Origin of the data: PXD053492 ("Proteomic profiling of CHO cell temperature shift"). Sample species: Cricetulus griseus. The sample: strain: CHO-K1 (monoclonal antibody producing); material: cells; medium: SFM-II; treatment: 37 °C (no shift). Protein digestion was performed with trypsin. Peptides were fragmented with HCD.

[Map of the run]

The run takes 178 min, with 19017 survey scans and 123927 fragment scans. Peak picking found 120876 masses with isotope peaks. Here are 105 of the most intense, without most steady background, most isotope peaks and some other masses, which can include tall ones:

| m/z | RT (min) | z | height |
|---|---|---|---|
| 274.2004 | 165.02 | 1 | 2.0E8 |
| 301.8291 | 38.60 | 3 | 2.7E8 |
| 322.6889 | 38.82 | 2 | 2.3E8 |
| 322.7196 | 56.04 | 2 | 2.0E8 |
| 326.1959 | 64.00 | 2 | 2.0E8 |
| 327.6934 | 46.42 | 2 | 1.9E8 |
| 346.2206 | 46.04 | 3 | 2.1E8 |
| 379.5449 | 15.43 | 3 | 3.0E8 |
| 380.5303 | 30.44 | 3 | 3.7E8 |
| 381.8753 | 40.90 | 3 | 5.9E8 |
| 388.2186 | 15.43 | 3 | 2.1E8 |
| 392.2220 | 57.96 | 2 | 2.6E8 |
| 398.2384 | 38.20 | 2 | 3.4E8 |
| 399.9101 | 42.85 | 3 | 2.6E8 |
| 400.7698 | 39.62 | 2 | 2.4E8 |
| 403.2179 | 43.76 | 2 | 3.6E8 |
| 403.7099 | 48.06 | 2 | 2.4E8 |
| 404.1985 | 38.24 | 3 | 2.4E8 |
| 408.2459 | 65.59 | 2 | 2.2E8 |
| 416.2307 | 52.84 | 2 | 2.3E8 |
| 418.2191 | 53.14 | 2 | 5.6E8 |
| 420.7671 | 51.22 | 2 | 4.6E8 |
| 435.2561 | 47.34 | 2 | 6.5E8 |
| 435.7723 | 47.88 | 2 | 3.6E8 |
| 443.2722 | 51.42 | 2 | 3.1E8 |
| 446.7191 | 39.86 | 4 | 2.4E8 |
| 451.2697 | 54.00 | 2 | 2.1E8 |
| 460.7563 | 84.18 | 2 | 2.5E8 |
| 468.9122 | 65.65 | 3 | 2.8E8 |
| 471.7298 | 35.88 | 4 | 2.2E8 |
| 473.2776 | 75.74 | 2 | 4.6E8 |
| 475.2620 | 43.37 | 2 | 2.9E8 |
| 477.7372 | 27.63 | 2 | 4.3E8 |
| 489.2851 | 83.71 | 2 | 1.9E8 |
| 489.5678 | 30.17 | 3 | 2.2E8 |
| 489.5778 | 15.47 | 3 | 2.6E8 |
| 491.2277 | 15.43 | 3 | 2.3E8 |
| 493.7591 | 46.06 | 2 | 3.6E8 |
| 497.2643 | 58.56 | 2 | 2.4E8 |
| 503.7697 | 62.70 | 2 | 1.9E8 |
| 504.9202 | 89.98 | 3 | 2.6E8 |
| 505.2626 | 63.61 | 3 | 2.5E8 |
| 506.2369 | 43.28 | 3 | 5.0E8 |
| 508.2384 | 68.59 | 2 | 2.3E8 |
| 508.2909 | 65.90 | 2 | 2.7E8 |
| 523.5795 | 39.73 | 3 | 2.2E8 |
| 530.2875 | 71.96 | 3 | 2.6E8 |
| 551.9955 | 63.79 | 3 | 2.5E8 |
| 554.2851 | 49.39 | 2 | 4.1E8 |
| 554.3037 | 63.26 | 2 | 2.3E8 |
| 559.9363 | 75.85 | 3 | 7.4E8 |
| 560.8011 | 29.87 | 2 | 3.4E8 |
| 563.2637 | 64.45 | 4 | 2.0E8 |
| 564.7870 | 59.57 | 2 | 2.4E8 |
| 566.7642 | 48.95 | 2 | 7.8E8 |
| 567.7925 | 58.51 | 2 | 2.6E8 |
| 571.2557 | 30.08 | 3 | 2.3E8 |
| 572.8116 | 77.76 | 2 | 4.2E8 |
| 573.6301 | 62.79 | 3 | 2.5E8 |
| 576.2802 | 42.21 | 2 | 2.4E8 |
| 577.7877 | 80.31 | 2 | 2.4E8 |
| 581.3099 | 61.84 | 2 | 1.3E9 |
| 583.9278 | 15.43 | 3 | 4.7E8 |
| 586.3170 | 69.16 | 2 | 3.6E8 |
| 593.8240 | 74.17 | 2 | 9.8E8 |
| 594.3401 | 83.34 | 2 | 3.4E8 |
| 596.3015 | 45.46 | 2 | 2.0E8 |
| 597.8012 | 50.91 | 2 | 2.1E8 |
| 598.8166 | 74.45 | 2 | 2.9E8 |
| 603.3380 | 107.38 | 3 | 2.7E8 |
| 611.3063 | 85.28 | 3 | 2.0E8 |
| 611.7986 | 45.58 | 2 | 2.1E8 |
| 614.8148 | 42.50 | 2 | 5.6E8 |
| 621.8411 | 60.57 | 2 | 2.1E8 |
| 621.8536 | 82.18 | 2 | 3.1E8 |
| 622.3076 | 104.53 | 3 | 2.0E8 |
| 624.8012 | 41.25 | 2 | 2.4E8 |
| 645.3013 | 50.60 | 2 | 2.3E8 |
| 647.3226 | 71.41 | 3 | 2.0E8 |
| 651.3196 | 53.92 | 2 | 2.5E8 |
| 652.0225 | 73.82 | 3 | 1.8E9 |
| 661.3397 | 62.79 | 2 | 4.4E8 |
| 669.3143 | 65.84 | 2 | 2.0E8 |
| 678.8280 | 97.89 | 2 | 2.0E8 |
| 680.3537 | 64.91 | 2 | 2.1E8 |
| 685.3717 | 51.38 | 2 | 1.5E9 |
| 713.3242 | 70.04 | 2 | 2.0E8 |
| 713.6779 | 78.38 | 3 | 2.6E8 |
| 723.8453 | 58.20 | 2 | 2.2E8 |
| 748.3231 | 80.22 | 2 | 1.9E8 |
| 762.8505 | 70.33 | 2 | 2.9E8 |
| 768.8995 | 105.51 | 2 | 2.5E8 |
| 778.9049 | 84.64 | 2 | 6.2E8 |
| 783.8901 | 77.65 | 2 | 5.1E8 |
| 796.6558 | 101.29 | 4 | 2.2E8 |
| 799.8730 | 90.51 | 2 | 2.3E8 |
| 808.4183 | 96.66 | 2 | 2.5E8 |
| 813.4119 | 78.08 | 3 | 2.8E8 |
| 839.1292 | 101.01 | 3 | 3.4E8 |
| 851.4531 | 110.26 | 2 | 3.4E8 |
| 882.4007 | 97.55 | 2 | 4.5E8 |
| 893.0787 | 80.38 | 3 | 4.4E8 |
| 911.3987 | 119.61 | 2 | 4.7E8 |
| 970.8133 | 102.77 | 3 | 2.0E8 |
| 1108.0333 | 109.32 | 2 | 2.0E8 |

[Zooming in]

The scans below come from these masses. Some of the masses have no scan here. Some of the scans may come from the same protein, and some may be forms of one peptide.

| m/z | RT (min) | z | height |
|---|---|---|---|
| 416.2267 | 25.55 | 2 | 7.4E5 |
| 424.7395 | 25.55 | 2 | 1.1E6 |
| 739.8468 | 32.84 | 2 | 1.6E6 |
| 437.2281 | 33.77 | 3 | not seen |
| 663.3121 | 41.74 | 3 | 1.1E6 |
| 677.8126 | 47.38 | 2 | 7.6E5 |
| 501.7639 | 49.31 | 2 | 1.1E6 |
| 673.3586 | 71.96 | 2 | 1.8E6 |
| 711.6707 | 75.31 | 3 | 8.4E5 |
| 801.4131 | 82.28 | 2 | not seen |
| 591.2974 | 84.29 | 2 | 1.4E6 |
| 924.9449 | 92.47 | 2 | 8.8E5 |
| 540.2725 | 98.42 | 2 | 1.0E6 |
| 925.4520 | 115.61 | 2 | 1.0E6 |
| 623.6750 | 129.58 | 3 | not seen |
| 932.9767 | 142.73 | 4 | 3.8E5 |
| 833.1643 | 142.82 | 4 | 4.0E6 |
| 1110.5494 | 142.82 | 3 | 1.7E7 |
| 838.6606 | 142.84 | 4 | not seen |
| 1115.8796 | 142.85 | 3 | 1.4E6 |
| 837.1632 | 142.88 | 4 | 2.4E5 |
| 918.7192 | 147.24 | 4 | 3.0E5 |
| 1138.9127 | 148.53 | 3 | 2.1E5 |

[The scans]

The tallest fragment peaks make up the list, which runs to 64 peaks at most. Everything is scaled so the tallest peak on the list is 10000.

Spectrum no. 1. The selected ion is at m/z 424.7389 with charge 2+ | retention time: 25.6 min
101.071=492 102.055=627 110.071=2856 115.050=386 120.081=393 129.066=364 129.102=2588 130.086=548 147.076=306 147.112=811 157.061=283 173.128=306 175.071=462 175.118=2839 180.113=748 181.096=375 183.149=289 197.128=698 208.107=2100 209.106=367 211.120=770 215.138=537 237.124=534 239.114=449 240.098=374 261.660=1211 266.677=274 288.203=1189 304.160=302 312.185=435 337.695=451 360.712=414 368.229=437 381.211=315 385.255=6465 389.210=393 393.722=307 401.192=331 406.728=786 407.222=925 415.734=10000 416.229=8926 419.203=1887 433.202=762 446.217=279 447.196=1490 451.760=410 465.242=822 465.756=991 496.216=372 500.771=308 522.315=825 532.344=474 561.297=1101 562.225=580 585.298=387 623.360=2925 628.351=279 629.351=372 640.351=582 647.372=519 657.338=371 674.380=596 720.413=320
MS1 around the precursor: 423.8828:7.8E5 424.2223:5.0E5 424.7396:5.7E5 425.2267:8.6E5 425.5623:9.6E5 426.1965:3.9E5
Identified fragments: {"415.734": "p-H2O++", "416.229": "p-NH3++", "385.255": "y3+", "623.360": "y5+", "110.071": "imm. H", "175.118": "y1+", "208.107": "b2-H2O+", "447.196": "b4-NH3+", "261.660": "y4++", "288.203": "y2+", "522.315": "y4+", "211.120": "internal TH-CO", "101.071": "a1+", "239.114": "internal TH", "368.229": "y3-NH3+", "312.185": "y5++", "360.712": "y6++", "657.338": "b6-NH3+", "720.413": "y6+", "446.217": "b4-H2O+"}
Putative peptide: QPTHPIR
Confidence in the match: secure, 99%

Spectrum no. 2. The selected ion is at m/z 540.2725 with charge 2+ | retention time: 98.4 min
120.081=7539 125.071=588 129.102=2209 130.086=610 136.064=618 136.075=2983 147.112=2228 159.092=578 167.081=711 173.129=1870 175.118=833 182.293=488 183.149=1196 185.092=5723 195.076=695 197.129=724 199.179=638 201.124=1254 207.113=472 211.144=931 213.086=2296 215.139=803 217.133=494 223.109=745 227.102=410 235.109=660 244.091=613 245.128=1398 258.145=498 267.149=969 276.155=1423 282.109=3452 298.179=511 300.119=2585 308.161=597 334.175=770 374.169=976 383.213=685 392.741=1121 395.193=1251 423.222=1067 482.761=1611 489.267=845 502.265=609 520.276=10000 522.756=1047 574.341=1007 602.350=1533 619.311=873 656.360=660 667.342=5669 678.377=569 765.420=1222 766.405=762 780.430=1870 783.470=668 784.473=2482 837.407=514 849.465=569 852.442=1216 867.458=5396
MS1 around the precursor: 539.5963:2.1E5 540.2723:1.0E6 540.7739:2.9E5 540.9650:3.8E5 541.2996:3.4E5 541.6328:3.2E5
Identified fragments: {"520.276": "y4+", "120.081": "imm. F", "185.092": "a2+", "667.342": "y5+", "867.458": "y7+", "282.109": "b3-H2O+", "300.119": "b3+", "213.086": "b2+", "147.112": "y1+", "129.102": "y1-H2O+", "173.129": "internal SL-CO", "780.430": "y6+", "482.761": "y8++", "276.155": "y2+", "245.128": "internal FP", "201.124": "internal SL", "395.193": "b4-H2O+", "423.222": "y3+", "374.169": "internal PFE", "334.175": "y5++", "195.076": "b2-H2O+", "130.086": "y1-NH3+", "502.265": "y4-H2O+", "258.145": "y2-H2O+", "217.133": "internal FP-CO"}
Putative peptide: DPSLFPFEK
Confidence in the match: secure, 99%

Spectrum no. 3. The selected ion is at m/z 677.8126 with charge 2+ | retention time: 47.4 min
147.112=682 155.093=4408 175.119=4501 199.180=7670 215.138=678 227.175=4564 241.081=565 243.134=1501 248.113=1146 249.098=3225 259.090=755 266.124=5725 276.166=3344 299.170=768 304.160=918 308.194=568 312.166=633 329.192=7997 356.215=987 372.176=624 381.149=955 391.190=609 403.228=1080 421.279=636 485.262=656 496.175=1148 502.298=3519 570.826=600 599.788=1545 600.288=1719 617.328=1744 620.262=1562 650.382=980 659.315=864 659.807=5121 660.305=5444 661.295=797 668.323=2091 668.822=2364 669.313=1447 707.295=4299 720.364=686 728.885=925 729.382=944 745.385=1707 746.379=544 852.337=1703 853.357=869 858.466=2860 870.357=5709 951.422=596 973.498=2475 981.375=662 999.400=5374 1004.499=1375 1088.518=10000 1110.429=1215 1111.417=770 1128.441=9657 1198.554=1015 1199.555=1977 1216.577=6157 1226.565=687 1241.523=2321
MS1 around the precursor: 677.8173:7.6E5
Identified fragments: {"1128.441": "y9+", "199.180": "a2+", "870.357": "y7+", "999.400": "y8+", "227.175": "b2+", "175.119": "y1+", "707.295": "y6+", "276.166": "y2+", "1241.523": "y10+", "620.262": "y5+", "1110.429": "y9-H2O+", "356.215": "b3+", "1111.417": "y9-NH3+", "485.262": "b4+", "372.176": "internal LEE", "391.190": "y3+"}
Putative peptide: ILEEYSNDDTR
Confidence in the match: probable, 90%
Looks chimeric with: HQDDLQDVVER [z=2] - b2+ 266.124, y2+ 304.160, b3+ 381.149, y3+ 403.228, b4+ 496.175, y4+ 502.298, y5+ 617.328, y6+ 745.385, y7+ 858.466, y8+ 973.498, y9+ 1088.518, y10+ 1216.577

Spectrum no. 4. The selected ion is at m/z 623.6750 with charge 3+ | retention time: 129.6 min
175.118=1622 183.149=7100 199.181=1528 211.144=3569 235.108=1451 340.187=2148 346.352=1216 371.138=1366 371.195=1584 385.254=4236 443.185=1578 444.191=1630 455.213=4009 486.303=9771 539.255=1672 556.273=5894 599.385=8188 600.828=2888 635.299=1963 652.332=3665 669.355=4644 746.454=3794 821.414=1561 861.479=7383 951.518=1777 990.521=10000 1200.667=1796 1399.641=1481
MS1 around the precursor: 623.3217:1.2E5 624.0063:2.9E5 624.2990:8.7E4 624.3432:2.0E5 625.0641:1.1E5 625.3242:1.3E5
Identified fragments: {"990.521": "y8+", "486.303": "y4+", "599.385": "y5+", "861.479": "y7+", "183.149": "internal IP-CO", "556.273": "b5+", "669.355": "b6+", "385.254": "y3+", "455.213": "internal PIED", "746.454": "y6+", "652.332": "b6-NH3+", "211.144": "internal IP", "600.828": "y10++", "340.187": "internal PIE", "1200.667": "y10+", "175.118": "y1+", "443.185": "b4+"}
Putative peptide: ANQELIPIEDFITPLR
Confidence in the match: secure, 99%

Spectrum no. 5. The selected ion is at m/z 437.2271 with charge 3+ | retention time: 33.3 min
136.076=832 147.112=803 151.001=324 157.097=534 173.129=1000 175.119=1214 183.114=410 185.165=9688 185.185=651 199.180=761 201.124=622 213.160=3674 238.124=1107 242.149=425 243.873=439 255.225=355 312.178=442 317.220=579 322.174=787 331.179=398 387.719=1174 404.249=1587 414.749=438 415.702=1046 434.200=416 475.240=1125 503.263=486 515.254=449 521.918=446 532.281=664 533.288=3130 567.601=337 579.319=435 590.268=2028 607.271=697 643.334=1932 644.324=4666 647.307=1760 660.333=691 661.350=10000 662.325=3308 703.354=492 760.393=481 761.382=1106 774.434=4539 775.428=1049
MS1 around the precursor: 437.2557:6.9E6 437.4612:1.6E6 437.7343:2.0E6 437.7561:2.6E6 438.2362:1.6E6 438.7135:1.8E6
Identified fragments: no ion series assigned
Putative peptide: no confident match

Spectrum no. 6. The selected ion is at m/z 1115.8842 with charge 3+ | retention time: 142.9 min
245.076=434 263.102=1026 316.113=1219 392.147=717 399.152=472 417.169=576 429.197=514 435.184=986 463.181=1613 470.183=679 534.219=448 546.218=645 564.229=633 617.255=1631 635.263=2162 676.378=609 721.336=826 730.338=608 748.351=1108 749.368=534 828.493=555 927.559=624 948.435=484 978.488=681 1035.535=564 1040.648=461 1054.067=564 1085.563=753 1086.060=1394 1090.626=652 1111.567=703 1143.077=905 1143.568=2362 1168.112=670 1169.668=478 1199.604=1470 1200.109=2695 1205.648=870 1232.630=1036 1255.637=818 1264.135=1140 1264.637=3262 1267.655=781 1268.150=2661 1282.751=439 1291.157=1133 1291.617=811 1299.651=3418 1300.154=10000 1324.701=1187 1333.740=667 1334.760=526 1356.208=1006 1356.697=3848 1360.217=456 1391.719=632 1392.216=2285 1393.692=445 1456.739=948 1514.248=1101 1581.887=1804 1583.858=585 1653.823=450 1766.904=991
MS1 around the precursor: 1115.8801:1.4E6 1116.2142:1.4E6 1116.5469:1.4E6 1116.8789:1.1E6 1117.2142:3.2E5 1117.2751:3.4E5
Identified fragments: {"1300.154": "y22++ isotope", "1299.651": "y22++", "1264.637": "y21++ isotope", "1200.109": "y20++ isotope", "635.263": "b6+", "617.255": "b6-H2O+", "463.181": "internal AFDE", "1199.604": "y20++", "1086.060": "y18++ isotope", "316.113": "internal DEA", "1264.135": "y21++", "1291.157": "y22-NH3++", "748.351": "b7+", "1356.208": "y23++", "435.184": "b4+", "1143.077": "y19++", "1205.648": "y10+", "1255.637": "y21-NH3++", "1267.655": "y22-CH4SO++", "1085.563": "y18++", "392.147": "internal FDE", "978.488": "y16++", "1333.740": "y11+", "1090.626": "y9+", "546.218": "b5-H2O+", "564.229": "b5+", "1391.719": "y24++", "676.378": "y5+", "730.338": "b7-H2O+", "1583.858": "y13+", "417.169": "b4-H2O+", "429.197": "internal DEAI", "948.435": "b9+"}
Putative peptide: TAFDEAIAELDTLNEESYKDSTLIM[Oxidation]QLLR
Confidence in the match: secure, 99%

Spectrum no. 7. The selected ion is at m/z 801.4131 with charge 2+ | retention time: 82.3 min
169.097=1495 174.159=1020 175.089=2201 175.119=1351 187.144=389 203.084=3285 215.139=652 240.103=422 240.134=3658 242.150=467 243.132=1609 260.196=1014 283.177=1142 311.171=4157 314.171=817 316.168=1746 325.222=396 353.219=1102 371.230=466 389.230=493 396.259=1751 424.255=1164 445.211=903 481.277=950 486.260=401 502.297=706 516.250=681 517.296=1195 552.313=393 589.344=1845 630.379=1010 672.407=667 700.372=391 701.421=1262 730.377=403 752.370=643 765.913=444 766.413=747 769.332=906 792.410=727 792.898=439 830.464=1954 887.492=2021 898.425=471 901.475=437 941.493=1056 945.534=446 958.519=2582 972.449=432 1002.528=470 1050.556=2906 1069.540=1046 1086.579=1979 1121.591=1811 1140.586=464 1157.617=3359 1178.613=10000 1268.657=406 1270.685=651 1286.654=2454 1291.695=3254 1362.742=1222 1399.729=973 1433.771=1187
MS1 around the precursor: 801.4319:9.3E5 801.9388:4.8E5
Identified fragments: {"1157.617": "y10+", "203.084": "b2+", "958.519": "y8+", "1286.654": "y11+", "175.089": "a2+", "1086.579": "y9+", "830.464": "y7+", "316.168": "b3+", "701.421": "y6+", "517.296": "y4+", "941.493": "y8-NH3+", "1069.540": "y9-NH3+", "260.196": "y2+", "630.379": "y5+", "1399.729": "y12+", "445.211": "b4+", "314.171": "internal LEA", "792.410": "p-H2O++", "516.250": "b5+", "371.230": "y3-H2O+", "1140.586": "y10-NH3+", "792.898": "p-NH3++", "972.449": "b9+", "1268.657": "y11-H2O+", "700.372": "y12++"}
Putative peptide: AMLEAQQEALQELK
Confidence in the match: secure, 99%
Looks chimeric with: APAAIGAYSQAVLVDR [z=2] - b2+ 169.097, y1+ 175.119, b3+ 240.134, b4+ 311.171, b5+ 424.255, b6+ 481.277, y4+ 502.297, b7+ 552.313, y6+ 672.407, y8+ 887.492, y9+ 1050.556, y10+ 1121.591, y11+ 1178.613, y12+ 1291.695, y13+ 1362.742, y14+ 1433.771

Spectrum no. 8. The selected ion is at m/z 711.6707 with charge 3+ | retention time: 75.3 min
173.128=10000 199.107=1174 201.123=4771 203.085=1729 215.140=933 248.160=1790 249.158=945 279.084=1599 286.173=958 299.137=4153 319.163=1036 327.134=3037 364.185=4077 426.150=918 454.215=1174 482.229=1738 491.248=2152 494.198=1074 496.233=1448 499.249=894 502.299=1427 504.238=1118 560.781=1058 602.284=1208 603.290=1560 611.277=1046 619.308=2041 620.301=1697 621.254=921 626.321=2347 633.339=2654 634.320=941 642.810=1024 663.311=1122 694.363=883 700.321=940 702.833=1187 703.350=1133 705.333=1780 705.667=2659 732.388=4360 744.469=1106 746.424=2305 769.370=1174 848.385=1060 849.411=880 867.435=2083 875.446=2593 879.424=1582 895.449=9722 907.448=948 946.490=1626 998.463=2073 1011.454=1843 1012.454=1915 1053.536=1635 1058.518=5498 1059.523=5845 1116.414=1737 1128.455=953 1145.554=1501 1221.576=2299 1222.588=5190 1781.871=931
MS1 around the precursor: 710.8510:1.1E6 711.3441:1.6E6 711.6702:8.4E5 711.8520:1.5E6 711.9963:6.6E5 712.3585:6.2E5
Identified fragments: no ion series assigned
Putative peptide: no peptide assigned

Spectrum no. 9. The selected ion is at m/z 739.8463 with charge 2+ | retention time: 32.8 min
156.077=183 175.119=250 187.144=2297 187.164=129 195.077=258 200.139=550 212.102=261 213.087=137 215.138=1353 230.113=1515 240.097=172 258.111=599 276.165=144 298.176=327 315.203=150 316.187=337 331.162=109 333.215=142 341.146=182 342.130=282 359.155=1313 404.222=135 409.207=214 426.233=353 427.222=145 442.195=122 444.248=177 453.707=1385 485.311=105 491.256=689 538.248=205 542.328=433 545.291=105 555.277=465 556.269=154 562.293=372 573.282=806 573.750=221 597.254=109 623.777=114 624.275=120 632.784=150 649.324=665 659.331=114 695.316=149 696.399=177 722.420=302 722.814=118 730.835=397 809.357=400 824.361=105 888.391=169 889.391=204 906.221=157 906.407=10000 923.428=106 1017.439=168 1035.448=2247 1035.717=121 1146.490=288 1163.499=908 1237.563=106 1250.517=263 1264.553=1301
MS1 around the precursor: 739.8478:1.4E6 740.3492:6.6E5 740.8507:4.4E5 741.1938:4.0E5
Identified fragments: {"906.407": "y8+", "187.144": "a2+", "1035.448": "y9+", "230.113": "internal TQ", "453.707": "y8++", "215.138": "b2+", "359.155": "internal TQE", "1264.553": "y11+", "1163.499": "y10+", "573.282": "b5+", "491.256": "y4+", "649.324": "y6+", "555.277": "b5-H2O+", "809.357": "y7+", "730.835": "p-H2O++", "562.293": "y5+", "426.233": "b4-H2O+", "316.187": "b3+", "298.176": "b3-H2O+", "1146.490": "y10-NH3+", "212.102": "internal TQ-H2O", "175.119": "y1+", "573.750": "y10-NH3++", "341.146": "internal TQE-H2O", "444.248": "b4+", "888.391": "y8-H2O+", "1017.439": "y9-H2O+", "632.784": "y11++", "427.222": "b4-NH3+", "276.165": "y2+", "404.222": "y3+", "624.275": "y11-H2O++ isotope", "623.777": "y11-H2O++", "545.291": "a5+"}
Putative peptide: TLTQEPC[Carbamidomethyl]SASQTR
Confidence in the match: secure, 99%

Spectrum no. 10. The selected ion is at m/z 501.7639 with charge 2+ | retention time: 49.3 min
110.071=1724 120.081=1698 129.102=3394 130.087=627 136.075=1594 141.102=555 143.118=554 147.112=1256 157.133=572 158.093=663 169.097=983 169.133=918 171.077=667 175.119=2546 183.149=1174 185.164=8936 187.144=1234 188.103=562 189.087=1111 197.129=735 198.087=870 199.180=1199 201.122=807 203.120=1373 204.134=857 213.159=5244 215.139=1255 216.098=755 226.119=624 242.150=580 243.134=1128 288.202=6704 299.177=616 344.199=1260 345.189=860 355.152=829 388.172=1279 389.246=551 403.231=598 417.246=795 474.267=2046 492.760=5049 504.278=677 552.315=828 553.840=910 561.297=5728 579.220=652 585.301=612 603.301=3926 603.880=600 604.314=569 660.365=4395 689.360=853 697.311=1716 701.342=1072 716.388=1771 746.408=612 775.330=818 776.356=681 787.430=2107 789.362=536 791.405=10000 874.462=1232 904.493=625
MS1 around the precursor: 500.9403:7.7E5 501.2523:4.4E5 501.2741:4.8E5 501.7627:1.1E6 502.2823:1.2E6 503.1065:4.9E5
Identified fragments: {"288.202": "y2+", "492.760": "p-H2O++", "175.119": "y1+", "787.430": "y7+", "474.267": "y4+", "716.388": "y6+", "697.311": "b7-H2O+", "874.462": "y8+", "198.087": "b2-H2O+", "216.098": "b2+", "158.093": "y1-NH3+", "585.301": "y5-H2O+", "403.231": "y3+", "188.103": "a2+"}
Putative peptide: QSALEADLR
Confidence in the match: secure, 99%
Looks chimeric with: VIMVGSGGVGK [z=2] - y1+ 147.112, y2+ 204.134, b2+ 213.159, b3+ 344.199, y5+ 417.246, y6+ 504.278, y7+ 561.297, y8+ 660.365, y9+ 791.405, y10+ 904.493

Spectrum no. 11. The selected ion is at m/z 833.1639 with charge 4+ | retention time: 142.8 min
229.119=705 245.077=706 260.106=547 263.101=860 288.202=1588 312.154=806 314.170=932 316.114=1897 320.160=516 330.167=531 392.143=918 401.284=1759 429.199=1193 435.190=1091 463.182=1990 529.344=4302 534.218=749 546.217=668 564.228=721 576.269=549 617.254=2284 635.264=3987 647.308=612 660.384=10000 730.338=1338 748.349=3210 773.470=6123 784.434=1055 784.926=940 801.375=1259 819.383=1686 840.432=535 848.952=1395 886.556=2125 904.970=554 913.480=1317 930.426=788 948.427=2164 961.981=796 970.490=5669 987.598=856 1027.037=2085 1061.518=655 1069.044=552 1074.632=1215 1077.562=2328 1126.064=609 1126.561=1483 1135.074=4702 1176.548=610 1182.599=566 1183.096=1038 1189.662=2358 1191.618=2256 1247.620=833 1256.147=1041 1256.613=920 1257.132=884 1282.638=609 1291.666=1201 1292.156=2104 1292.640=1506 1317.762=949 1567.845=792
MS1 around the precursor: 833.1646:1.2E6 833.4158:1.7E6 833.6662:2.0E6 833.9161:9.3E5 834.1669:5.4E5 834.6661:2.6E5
Compared with scan 6, the neutral mass is about 16.00 Da lighter. The peaks in common include scan 6's b4+, b5+, b6+, b7+ and b9+. Shifted by that mass: scan 6's y5+ to 660.384, y9+ to 1074.632, y10+ to 1189.662, y11+ to 1317.762, y13+ to 1567.845.
Identified fragments: {"660.384": "y5+", "773.470": "y6+", "970.490": "y16++", "1135.074": "y19++", "529.344": "y4+", "635.264": "b6+", "748.349": "b7+", "1189.662": "y10+", "1077.562": "y18++", "617.254": "b6-H2O+", "1191.618": "y20++", "948.427": "b9+", "886.556": "y7+", "1027.037": "y17++", "463.182": "internal AFDE", "316.114": "internal DEA", "401.284": "y3+", "819.383": "b8+", "288.202": "y2+", "1126.561": "y19-NH3++", "848.952": "y14++", "730.338": "b7-H2O+", "913.480": "y15++", "801.375": "b8-H2O+", "1074.632": "y9+", "1291.666": "y22++", "429.199": "internal DEAI", "435.190": "b4+", "784.434": "y13++", "1256.147": "y21++", "1183.096": "y20-NH3++", "1317.762": "y11+", "314.170": "internal EAI", "392.143": "internal FDE", "263.101": "internal FD", "987.598": "y8+", "1247.620": "y21-NH3++", "312.154": "internal LDT-H2O", "961.981": "y16-NH3++", "1567.845": "y13+", "930.426": "b9-H2O+", "564.228": "b5+", "245.077": "internal DE", "229.119": "internal LD", "546.217": "b5-H2O+", "1061.518": "b10+", "1176.548": "b11+", "1126.064": "y19-H2O++", "1282.638": "y22-H2O++", "1182.599": "y20-H2O++", "904.970": "y15-NH3++", "1069.044": "y18-NH3++", "260.106": "internal MQ", "840.432": "y14-NH3++", "330.167": "internal LDT", "320.160": "b3+"}
Putative peptide: TAFDEAIAELDTLNEESYKDSTLIMQLLR
Confidence in the match: secure, 99%

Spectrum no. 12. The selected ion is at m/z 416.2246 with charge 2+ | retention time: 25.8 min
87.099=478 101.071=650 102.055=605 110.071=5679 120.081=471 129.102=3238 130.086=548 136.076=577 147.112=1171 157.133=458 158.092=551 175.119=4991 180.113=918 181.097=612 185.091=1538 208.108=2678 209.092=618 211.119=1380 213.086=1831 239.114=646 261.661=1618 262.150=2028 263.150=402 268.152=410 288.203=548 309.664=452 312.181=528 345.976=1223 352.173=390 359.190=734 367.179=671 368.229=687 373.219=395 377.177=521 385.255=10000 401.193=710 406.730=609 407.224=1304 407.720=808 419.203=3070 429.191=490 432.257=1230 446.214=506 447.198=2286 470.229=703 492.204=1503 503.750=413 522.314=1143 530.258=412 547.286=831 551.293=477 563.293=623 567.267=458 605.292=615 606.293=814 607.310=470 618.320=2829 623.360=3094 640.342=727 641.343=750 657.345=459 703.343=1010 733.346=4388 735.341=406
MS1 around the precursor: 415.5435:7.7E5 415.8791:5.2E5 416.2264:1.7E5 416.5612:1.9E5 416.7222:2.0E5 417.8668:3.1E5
Relative to scan 1, this peptide measures about 17.03 Da lighter. Shared peaks include scan 1's y1+, y2+, y3+, y4+, y4++, y5+ and y5++.
Identified fragments: {"385.255": "y3+", "110.071": "imm. H", "175.119": "y1+", "623.360": "y5+", "419.203": "a4+", "447.198": "b4+", "261.661": "y4++", "211.119": "internal TH-CO", "407.224": "p-H2O++", "522.314": "y4+", "368.229": "y3-NH3+", "101.071": "imm. Q", "239.114": "internal TH", "209.092": "b2+", "181.097": "a2+", "158.092": "y1-NH3+", "288.203": "y2+", "312.181": "y5++", "429.191": "b4-H2O+"}
Putative peptide: [Gln->pyro-Glu]-QPTHPIR
Confidence in the match: probable, 95%

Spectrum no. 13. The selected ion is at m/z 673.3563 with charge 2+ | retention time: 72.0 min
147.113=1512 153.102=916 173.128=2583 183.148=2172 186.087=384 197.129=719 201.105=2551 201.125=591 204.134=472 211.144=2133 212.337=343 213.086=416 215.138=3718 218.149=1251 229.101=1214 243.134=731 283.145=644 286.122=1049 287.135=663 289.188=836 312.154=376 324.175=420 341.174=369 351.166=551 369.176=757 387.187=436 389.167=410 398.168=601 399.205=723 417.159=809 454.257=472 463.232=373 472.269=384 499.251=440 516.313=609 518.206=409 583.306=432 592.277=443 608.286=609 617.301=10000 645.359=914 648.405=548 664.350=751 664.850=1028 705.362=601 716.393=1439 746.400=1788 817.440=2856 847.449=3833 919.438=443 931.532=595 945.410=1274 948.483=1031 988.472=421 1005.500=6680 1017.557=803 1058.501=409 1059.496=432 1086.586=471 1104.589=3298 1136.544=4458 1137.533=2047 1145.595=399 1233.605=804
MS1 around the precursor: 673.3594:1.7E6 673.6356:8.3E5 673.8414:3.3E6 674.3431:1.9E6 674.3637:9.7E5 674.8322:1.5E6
Identified fragments: {"147.113": "y1+", "664.850": "p-NH3++", "664.350": "p-H2O++", "287.135": "b3+", "398.168": "b4-NH3+", "705.362": "y6+", "931.532": "y8+", "204.134": "y2+", "592.277": "y5+", "213.086": "b2-NH3+", "463.232": "y4+"}
Putative peptide: QTGQILLEQMGK
Confidence in the match: probable, 90%
Looks chimeric with: LPMGMTAENLAAK [z=2] - b2+ 211.144, y2+ 218.149, y3+ 289.188, b4+ 399.205, y5+ 516.313, y6+ 645.359, y7+ 716.393, y8+ 817.440, y9+ 948.483, y10+ 1005.500, b10+ 1058.501, y11+ 1136.544, y12+ 1233.605

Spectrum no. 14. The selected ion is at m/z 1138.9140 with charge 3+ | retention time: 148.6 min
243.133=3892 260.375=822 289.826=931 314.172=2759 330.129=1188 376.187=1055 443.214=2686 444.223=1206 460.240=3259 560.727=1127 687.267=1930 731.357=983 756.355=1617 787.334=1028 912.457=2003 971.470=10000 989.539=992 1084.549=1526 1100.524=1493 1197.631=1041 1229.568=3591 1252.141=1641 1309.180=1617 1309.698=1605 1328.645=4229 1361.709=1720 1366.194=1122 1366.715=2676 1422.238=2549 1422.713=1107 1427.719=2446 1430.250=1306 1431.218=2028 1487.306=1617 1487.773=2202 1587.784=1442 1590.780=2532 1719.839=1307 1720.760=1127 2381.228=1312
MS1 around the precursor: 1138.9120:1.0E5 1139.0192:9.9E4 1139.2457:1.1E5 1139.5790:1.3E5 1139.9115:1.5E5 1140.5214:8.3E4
Identified fragments: {"971.470": "y9+", "243.133": "b2+", "460.240": "y4+", "314.172": "b3+", "443.214": "b4+", "912.457": "b8+", "1252.141": "y22++", "1084.549": "y10+", "1100.524": "b19-H2O++", "1430.250": "y25++", "330.129": "internal EAE", "1366.194": "y24++", "1197.631": "y11+"}
Putative peptide: IEAELQDICNDVLELLDKYLIPNATQPESK
Confidence in the match: probable, 90%

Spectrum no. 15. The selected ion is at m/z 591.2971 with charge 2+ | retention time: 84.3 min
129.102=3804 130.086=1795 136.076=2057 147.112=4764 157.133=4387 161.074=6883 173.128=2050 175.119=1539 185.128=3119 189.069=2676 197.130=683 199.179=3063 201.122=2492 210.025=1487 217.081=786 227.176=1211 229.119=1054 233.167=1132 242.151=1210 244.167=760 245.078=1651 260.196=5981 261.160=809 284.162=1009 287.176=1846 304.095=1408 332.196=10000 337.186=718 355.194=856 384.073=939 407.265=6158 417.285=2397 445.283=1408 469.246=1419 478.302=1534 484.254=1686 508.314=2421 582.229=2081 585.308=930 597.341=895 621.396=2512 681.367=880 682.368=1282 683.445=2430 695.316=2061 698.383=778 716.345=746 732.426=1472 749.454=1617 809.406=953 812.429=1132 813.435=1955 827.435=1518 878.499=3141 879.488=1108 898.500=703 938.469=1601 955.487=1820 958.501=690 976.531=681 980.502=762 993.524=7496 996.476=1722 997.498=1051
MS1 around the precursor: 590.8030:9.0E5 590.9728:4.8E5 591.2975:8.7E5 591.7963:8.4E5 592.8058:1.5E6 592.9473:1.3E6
Identified fragments: {"993.524": "y8+", "161.074": "a2+", "407.265": "y3+", "260.196": "y2+", "147.112": "y1+", "129.102": "y1-H2O+", "878.499": "y7+", "189.069": "b2+", "621.396": "y5+", "508.314": "y4+", "130.086": "y1-NH3+", "749.454": "y6+", "732.426": "y6-NH3+", "304.095": "b3+"}
Putative peptide: GMDEQLTFLK
Confidence in the match: secure, 99%

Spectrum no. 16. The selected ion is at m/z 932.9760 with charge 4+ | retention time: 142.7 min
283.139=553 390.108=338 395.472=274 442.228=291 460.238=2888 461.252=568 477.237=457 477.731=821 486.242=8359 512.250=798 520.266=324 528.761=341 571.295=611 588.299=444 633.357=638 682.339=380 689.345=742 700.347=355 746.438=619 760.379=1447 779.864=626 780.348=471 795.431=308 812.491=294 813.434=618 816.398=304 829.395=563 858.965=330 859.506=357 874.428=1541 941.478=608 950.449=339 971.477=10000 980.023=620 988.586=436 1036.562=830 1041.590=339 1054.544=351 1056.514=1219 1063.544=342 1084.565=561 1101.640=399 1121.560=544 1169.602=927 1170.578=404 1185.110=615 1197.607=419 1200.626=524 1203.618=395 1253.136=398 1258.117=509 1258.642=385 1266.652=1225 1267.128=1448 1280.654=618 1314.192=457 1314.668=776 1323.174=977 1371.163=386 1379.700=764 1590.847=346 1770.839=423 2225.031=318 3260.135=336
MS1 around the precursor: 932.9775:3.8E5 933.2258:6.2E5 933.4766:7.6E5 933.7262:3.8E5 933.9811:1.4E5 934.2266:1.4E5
Against scan 14, this peptide measures about 314.15 Da heavier. The peaks in common include scan 14's y4+, y9+ and y10+.
Identified fragments: {"971.477": "y9+", "486.242": "y9++", "460.238": "y4+", "874.428": "y8+", "760.379": "y7+", "1266.652": "b21++", "1056.514": "b9+", "1323.174": "b22++", "1169.602": "b10+", "1036.562": "y18++", "477.731": "y9-NH3++", "1314.668": "b22-NH3++", "1379.700": "b23++", "689.345": "y6+", "779.864": "b13++", "980.023": "y17++", "813.434": "b7+", "1280.654": "y22++", "1185.110": "b20++", "941.478": "b8+", "829.395": "b14++", "1084.565": "y10+", "283.139": "internal PNA", "1200.626": "y21++", "1258.117": "b21-NH3++", "1314.192": "b22-H2O++", "477.237": "y9-H2O++", "588.299": "y5+", "1770.839": "b15+", "682.339": "b6-H2O+", "700.347": "b6+", "1054.544": "b18-H2O++", "1063.544": "b18++", "528.761": "b9++", "950.449": "b16++", "390.108": "internal C[Carbamidomethyl]ND", "858.965": "y15++", "795.431": "b7-H2O+", "442.228": "y4-H2O+"}
Putative peptide: EKIEAELQDIC[Carbamidomethyl]NDVLELLDKYLIPNATQPESK
Confidence in the match: secure, 99%

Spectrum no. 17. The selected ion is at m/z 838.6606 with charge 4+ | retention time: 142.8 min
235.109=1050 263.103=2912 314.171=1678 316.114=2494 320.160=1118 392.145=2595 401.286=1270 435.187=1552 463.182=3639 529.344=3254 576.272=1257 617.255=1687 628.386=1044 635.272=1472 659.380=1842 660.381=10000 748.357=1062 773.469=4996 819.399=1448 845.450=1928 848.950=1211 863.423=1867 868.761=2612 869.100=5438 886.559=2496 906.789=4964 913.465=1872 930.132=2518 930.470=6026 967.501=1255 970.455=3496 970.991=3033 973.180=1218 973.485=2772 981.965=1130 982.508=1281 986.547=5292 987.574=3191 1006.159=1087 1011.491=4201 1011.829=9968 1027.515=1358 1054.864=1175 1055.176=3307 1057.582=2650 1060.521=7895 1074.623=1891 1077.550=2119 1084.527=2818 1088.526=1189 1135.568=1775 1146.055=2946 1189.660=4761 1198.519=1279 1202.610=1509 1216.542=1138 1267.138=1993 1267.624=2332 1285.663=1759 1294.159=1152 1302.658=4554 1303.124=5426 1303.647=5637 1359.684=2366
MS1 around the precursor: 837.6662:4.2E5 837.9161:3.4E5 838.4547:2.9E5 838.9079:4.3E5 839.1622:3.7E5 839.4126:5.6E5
Compared with scan 11, this peptide measures about 21.99 Da heavier. Shared peaks include scan 11's y5+, y6+, y7+, y9+, y10+, y14++, y15++ and y18++. Moved by the same mass, divided by the ion's charge: that scan's b11+ to 1198.519, y19++ to 1146.055, y20++ to 1202.610, y21++ to 1267.138, y22++ to 1302.658.
Identified fragments: {"660.381": "y5+", "1011.829": "y26+++ isotope", "1060.521": "y27+++", "930.470": "y24+++ isotope", "869.100": "y22+++ isotope", "773.469": "y6+", "1189.660": "y10+", "1302.658": "y22++", "1011.491": "y26+++", "463.182": "internal AFDE", "529.344": "y4+", "1146.055": "y19++", "263.103": "internal FD", "868.761": "y22+++", "392.145": "internal FDE", "930.132": "y24+++", "886.559": "y7+", "316.114": "internal DEA", "1077.550": "y18++", "1267.138": "y21++", "1074.623": "y9+", "913.465": "y15++", "659.380": "y11++", "617.255": "b6-H2O+", "314.171": "internal EAI", "435.187": "b4+", "1202.610": "y20++", "635.272": "b6+", "819.399": "b8+", "1198.519": "b11+", "401.286": "y3+", "848.950": "y14++", "320.160": "b3+", "748.357": "b7+", "235.109": "internal FD-CO"}
Putative peptide: TAFDEAIAELDTLNEESYKDSTLIMQLLR and a sodium ion in place of a proton (+21.982 Da), position not fixed by the fragments
Confidence in the match: probable, 90%

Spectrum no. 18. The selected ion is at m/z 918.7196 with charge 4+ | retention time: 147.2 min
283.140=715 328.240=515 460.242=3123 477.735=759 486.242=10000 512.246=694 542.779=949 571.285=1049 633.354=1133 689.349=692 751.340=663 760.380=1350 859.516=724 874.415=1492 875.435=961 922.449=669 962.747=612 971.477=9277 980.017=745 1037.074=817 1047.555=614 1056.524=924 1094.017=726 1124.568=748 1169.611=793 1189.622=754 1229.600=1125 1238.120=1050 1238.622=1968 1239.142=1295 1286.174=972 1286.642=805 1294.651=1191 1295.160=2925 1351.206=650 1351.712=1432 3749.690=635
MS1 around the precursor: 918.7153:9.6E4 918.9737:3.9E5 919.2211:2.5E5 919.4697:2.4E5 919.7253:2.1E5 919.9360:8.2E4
Relative to scan 16, this peptide measures about 57.03 Da lighter. Shared peaks include that scan's b10+, y4+, y6+, y7+, y8+, y9+, y9++ and y17++. Moved by the same mass, divided by the ion's charge: that scan's b13++ to 751.340, b21++ to 1238.120, b22++ to 1294.651, b23++ to 1351.206.
Identified fragments: {"486.242": "y9++", "971.477": "y9+", "460.242": "y4+", "1295.160": "b22++ isotope", "1238.622": "b21++ isotope", "874.415": "y8+", "1351.712": "b23++ isotope", "760.380": "y7+", "1294.651": "b22++", "1229.600": "b21-NH3++", "1238.120": "b21++", "1286.174": "b22-NH3++", "542.779": "y10++", "1056.524": "b9+", "1169.611": "b10+", "477.735": "y9-NH3++", "980.017": "y17++", "283.140": "internal PNA", "512.246": "internal PNATQ", "689.349": "y6+", "751.340": "b13++", "1351.206": "b23++"}
Putative peptide: EKIEAELQDICNDVLELLDKYLIPNATQPESK
Confidence in the match: probable, 90%

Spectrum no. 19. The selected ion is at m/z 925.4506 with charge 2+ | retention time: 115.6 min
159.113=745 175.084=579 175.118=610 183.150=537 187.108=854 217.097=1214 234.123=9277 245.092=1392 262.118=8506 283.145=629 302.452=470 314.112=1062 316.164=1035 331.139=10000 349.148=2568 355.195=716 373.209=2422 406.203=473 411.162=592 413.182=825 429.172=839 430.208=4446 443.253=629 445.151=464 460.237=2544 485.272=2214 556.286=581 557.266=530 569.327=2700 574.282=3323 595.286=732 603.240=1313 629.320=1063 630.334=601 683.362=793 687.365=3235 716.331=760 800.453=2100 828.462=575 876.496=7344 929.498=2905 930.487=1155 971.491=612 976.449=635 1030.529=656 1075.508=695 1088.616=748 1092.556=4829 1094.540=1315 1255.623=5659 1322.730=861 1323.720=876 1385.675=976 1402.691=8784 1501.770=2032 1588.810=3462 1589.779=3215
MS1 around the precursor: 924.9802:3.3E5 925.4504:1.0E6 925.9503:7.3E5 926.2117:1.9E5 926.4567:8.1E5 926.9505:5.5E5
Identified fragments: {"331.139": "b3-H2O+", "234.123": "a2+", "1402.691": "y11+", "262.118": "b2+", "1255.623": "y10+", "1092.556": "y9+", "430.208": "b4-H2O+", "1588.810": "y13+", "574.282": "y5+", "687.365": "y6+", "929.498": "y8+", "349.148": "b3+", "460.237": "y4+", "373.209": "y3+", "800.453": "y7+", "1501.770": "y12+", "245.092": "b2-NH3+", "1385.675": "y11-NH3+", "187.108": "internal SV", "159.113": "internal SV-CO", "595.286": "b5+", "355.195": "y3-H2O+", "557.266": "y5-NH3+"}
Putative peptide: NFSVFYYEILNSPEK
Confidence in the match: secure, 99%

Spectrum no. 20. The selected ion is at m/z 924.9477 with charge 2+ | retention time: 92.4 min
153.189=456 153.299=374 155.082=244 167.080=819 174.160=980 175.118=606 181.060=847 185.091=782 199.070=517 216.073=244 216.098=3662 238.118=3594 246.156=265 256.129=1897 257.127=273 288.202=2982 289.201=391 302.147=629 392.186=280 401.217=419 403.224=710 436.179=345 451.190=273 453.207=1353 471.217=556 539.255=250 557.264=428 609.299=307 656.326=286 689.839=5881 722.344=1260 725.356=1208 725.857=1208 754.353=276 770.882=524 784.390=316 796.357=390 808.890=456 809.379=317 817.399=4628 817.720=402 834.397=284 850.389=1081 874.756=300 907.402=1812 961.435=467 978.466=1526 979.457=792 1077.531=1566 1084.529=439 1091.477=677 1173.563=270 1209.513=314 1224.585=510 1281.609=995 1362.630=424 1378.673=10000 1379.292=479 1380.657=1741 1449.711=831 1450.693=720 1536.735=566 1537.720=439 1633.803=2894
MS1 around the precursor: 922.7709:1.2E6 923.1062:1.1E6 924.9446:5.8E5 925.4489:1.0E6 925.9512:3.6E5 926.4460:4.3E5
Identified fragments: {"1378.673": "y12+", "689.839": "y12++", "817.399": "y15++", "216.098": "b2+", "238.118": "internal PSA-H2O", "288.202": "y2+", "1633.803": "y15+", "256.129": "internal PSA", "1077.531": "y9+", "978.466": "y8+", "453.207": "b5-H2O+", "722.344": "y6+", "725.356": "y13++", "725.857": "y13++ isotope", "850.389": "y7+", "1281.609": "y11+", "1449.711": "y13+", "167.080": "internal PS-H2O", "185.091": "internal PS", "403.224": "y3+", "302.147": "internal PGF", "175.118": "y1+", "1536.735": "y14+", "471.217": "b5+", "199.070": "b2-NH3+", "1224.585": "y10+", "961.435": "y8-NH3+", "808.890": "y15-NH3++", "401.217": "internal PGFV", "754.353": "b8-H2O+", "155.082": "internal PG"}
Putative peptide: SQPSAPGFVQQGFDDLR
Confidence in the match: secure, 99%

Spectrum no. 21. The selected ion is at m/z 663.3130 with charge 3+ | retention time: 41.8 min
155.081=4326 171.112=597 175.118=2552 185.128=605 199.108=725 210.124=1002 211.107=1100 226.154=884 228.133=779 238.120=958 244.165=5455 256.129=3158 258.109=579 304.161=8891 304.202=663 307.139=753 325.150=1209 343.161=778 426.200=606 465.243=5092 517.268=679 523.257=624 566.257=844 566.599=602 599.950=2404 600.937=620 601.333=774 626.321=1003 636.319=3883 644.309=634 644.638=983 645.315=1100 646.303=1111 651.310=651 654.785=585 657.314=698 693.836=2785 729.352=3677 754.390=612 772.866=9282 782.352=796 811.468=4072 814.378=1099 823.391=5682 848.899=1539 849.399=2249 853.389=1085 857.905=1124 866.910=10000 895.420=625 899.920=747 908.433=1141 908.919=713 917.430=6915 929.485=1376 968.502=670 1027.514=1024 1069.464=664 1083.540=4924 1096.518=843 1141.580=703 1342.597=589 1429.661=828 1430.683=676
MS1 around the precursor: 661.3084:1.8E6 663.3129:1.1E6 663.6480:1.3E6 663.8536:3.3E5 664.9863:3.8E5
Identified fragments: {"866.910": "y16++", "772.866": "y14++", "304.161": "y2+", "917.430": "y17++", "823.391": "y15++", "465.243": "y8++", "155.081": "b2+", "636.319": "y11++", "729.352": "y13++", "256.129": "b3+", "693.836": "y12++", "175.118": "y1+", "929.485": "y8+", "325.150": "b4-H2O+", "908.433": "y17-H2O++", "857.905": "y16-H2O++", "814.378": "y15-H2O++", "644.638": "y18+++ isotope", "238.120": "b3-H2O+", "228.133": "a3+", "343.161": "b4+", "199.108": "internal PT", "908.919": "y17-NH3++", "657.314": "p-H2O+++", "644.309": "y18+++", "754.390": "y6-NH3+", "426.200": "b5-H2O+", "171.112": "internal PT-CO"}
Putative peptide: GPTSTSADNIDGTPVRDER
Confidence in the match: secure, 99%

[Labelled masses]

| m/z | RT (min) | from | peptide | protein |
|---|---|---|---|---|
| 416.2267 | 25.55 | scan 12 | [Gln->pyro-Glu]-QPTHPIR | Ywhab |
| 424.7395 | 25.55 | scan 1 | QPTHPIR | Ywhab |
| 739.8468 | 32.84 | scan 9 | TLTQEPC[Carbamidomethyl]SASQTR | Utrn |
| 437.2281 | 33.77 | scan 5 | unknown | - |
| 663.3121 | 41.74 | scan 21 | GPTSTSADNIDGTPVRDER | Regulation of nuclear pre-mRNA domain-containing protein 2 (A0A8C2MSB4) |
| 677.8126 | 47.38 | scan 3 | ILEEYSNDDTR | Utrn |
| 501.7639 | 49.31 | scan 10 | QSALEADLR | Utrn |
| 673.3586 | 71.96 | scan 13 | QTGQILLEQMGK | Utrn |
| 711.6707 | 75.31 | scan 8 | unknown | - |
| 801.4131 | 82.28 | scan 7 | AMLEAQQEALQELK | Mrpl40 |
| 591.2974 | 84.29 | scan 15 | GMDEQLTFLK | Utrn |
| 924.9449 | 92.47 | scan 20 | SQPSAPGFVQQGFDDLR | Utrn |
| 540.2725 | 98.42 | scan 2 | DPSLFPFEK | Mrpl40 |
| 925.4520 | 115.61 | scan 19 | NFSVFYYEILNSPEK | Ywhab |
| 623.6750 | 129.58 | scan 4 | ANQELIPIEDFITPLR | Mrpl40 |
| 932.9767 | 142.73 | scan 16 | EKIEAELQDIC[Carbamidomethyl]NDVLELLDKYLIPNATQPESK | Ywhab |
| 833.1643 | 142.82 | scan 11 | TAFDEAIAELDTLNEESYKDSTLIMQLLR | Ywhab |
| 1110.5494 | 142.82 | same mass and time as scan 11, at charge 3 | TAFDEAIAELDTLNEESYKDSTLIMQLLR | Ywhab |
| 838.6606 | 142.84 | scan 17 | TAFDEAIAELDTLNEESYKDSTLIMQLLR with a sodium ion in place of a proton (+21.982 Da) (unlocalised) | Ywhab |
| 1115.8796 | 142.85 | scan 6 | TAFDEAIAELDTLNEESYKDSTLIM[Oxidation]QLLR | Ywhab |
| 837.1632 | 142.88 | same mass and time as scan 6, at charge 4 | TAFDEAIAELDTLNEESYKDSTLIM[Oxidation]QLLR | Ywhab |
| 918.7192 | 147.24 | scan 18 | EKIEAELQDICNDVLELLDKYLIPNATQPESK | Ywhab |
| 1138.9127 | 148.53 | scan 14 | IEAELQDICNDVLELLDKYLIPNATQPESK | Ywhab |

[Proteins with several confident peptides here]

- Scans 1, 6, 11, 12, 14, 16, 17, 18 and 19: 5 peptides of 14-3-3 protein beta/alpha (Ywhab, A0A8C2MRH7). These scans cover residues 86-117, 163-169, 175-189 and 196-224 of its 246 residues.
- Scans 2, 4 and 7: 3 peptides of Large ribosomal subunit protein mL40 (Mrpl40, G3HEN4). These scans cover residues 78-93, 138-151 and 165-173 of its 206 residues.
- Scans 3, 9, 10, 13, 15 and 20: 6 peptides of Utrophin (Utrn, A0A8C2MXZ2). These scans cover residues 750-761, 867-883, 1513-1522, 2185-2197, 2399-2409 and 2433-2441 of its 3430 residues.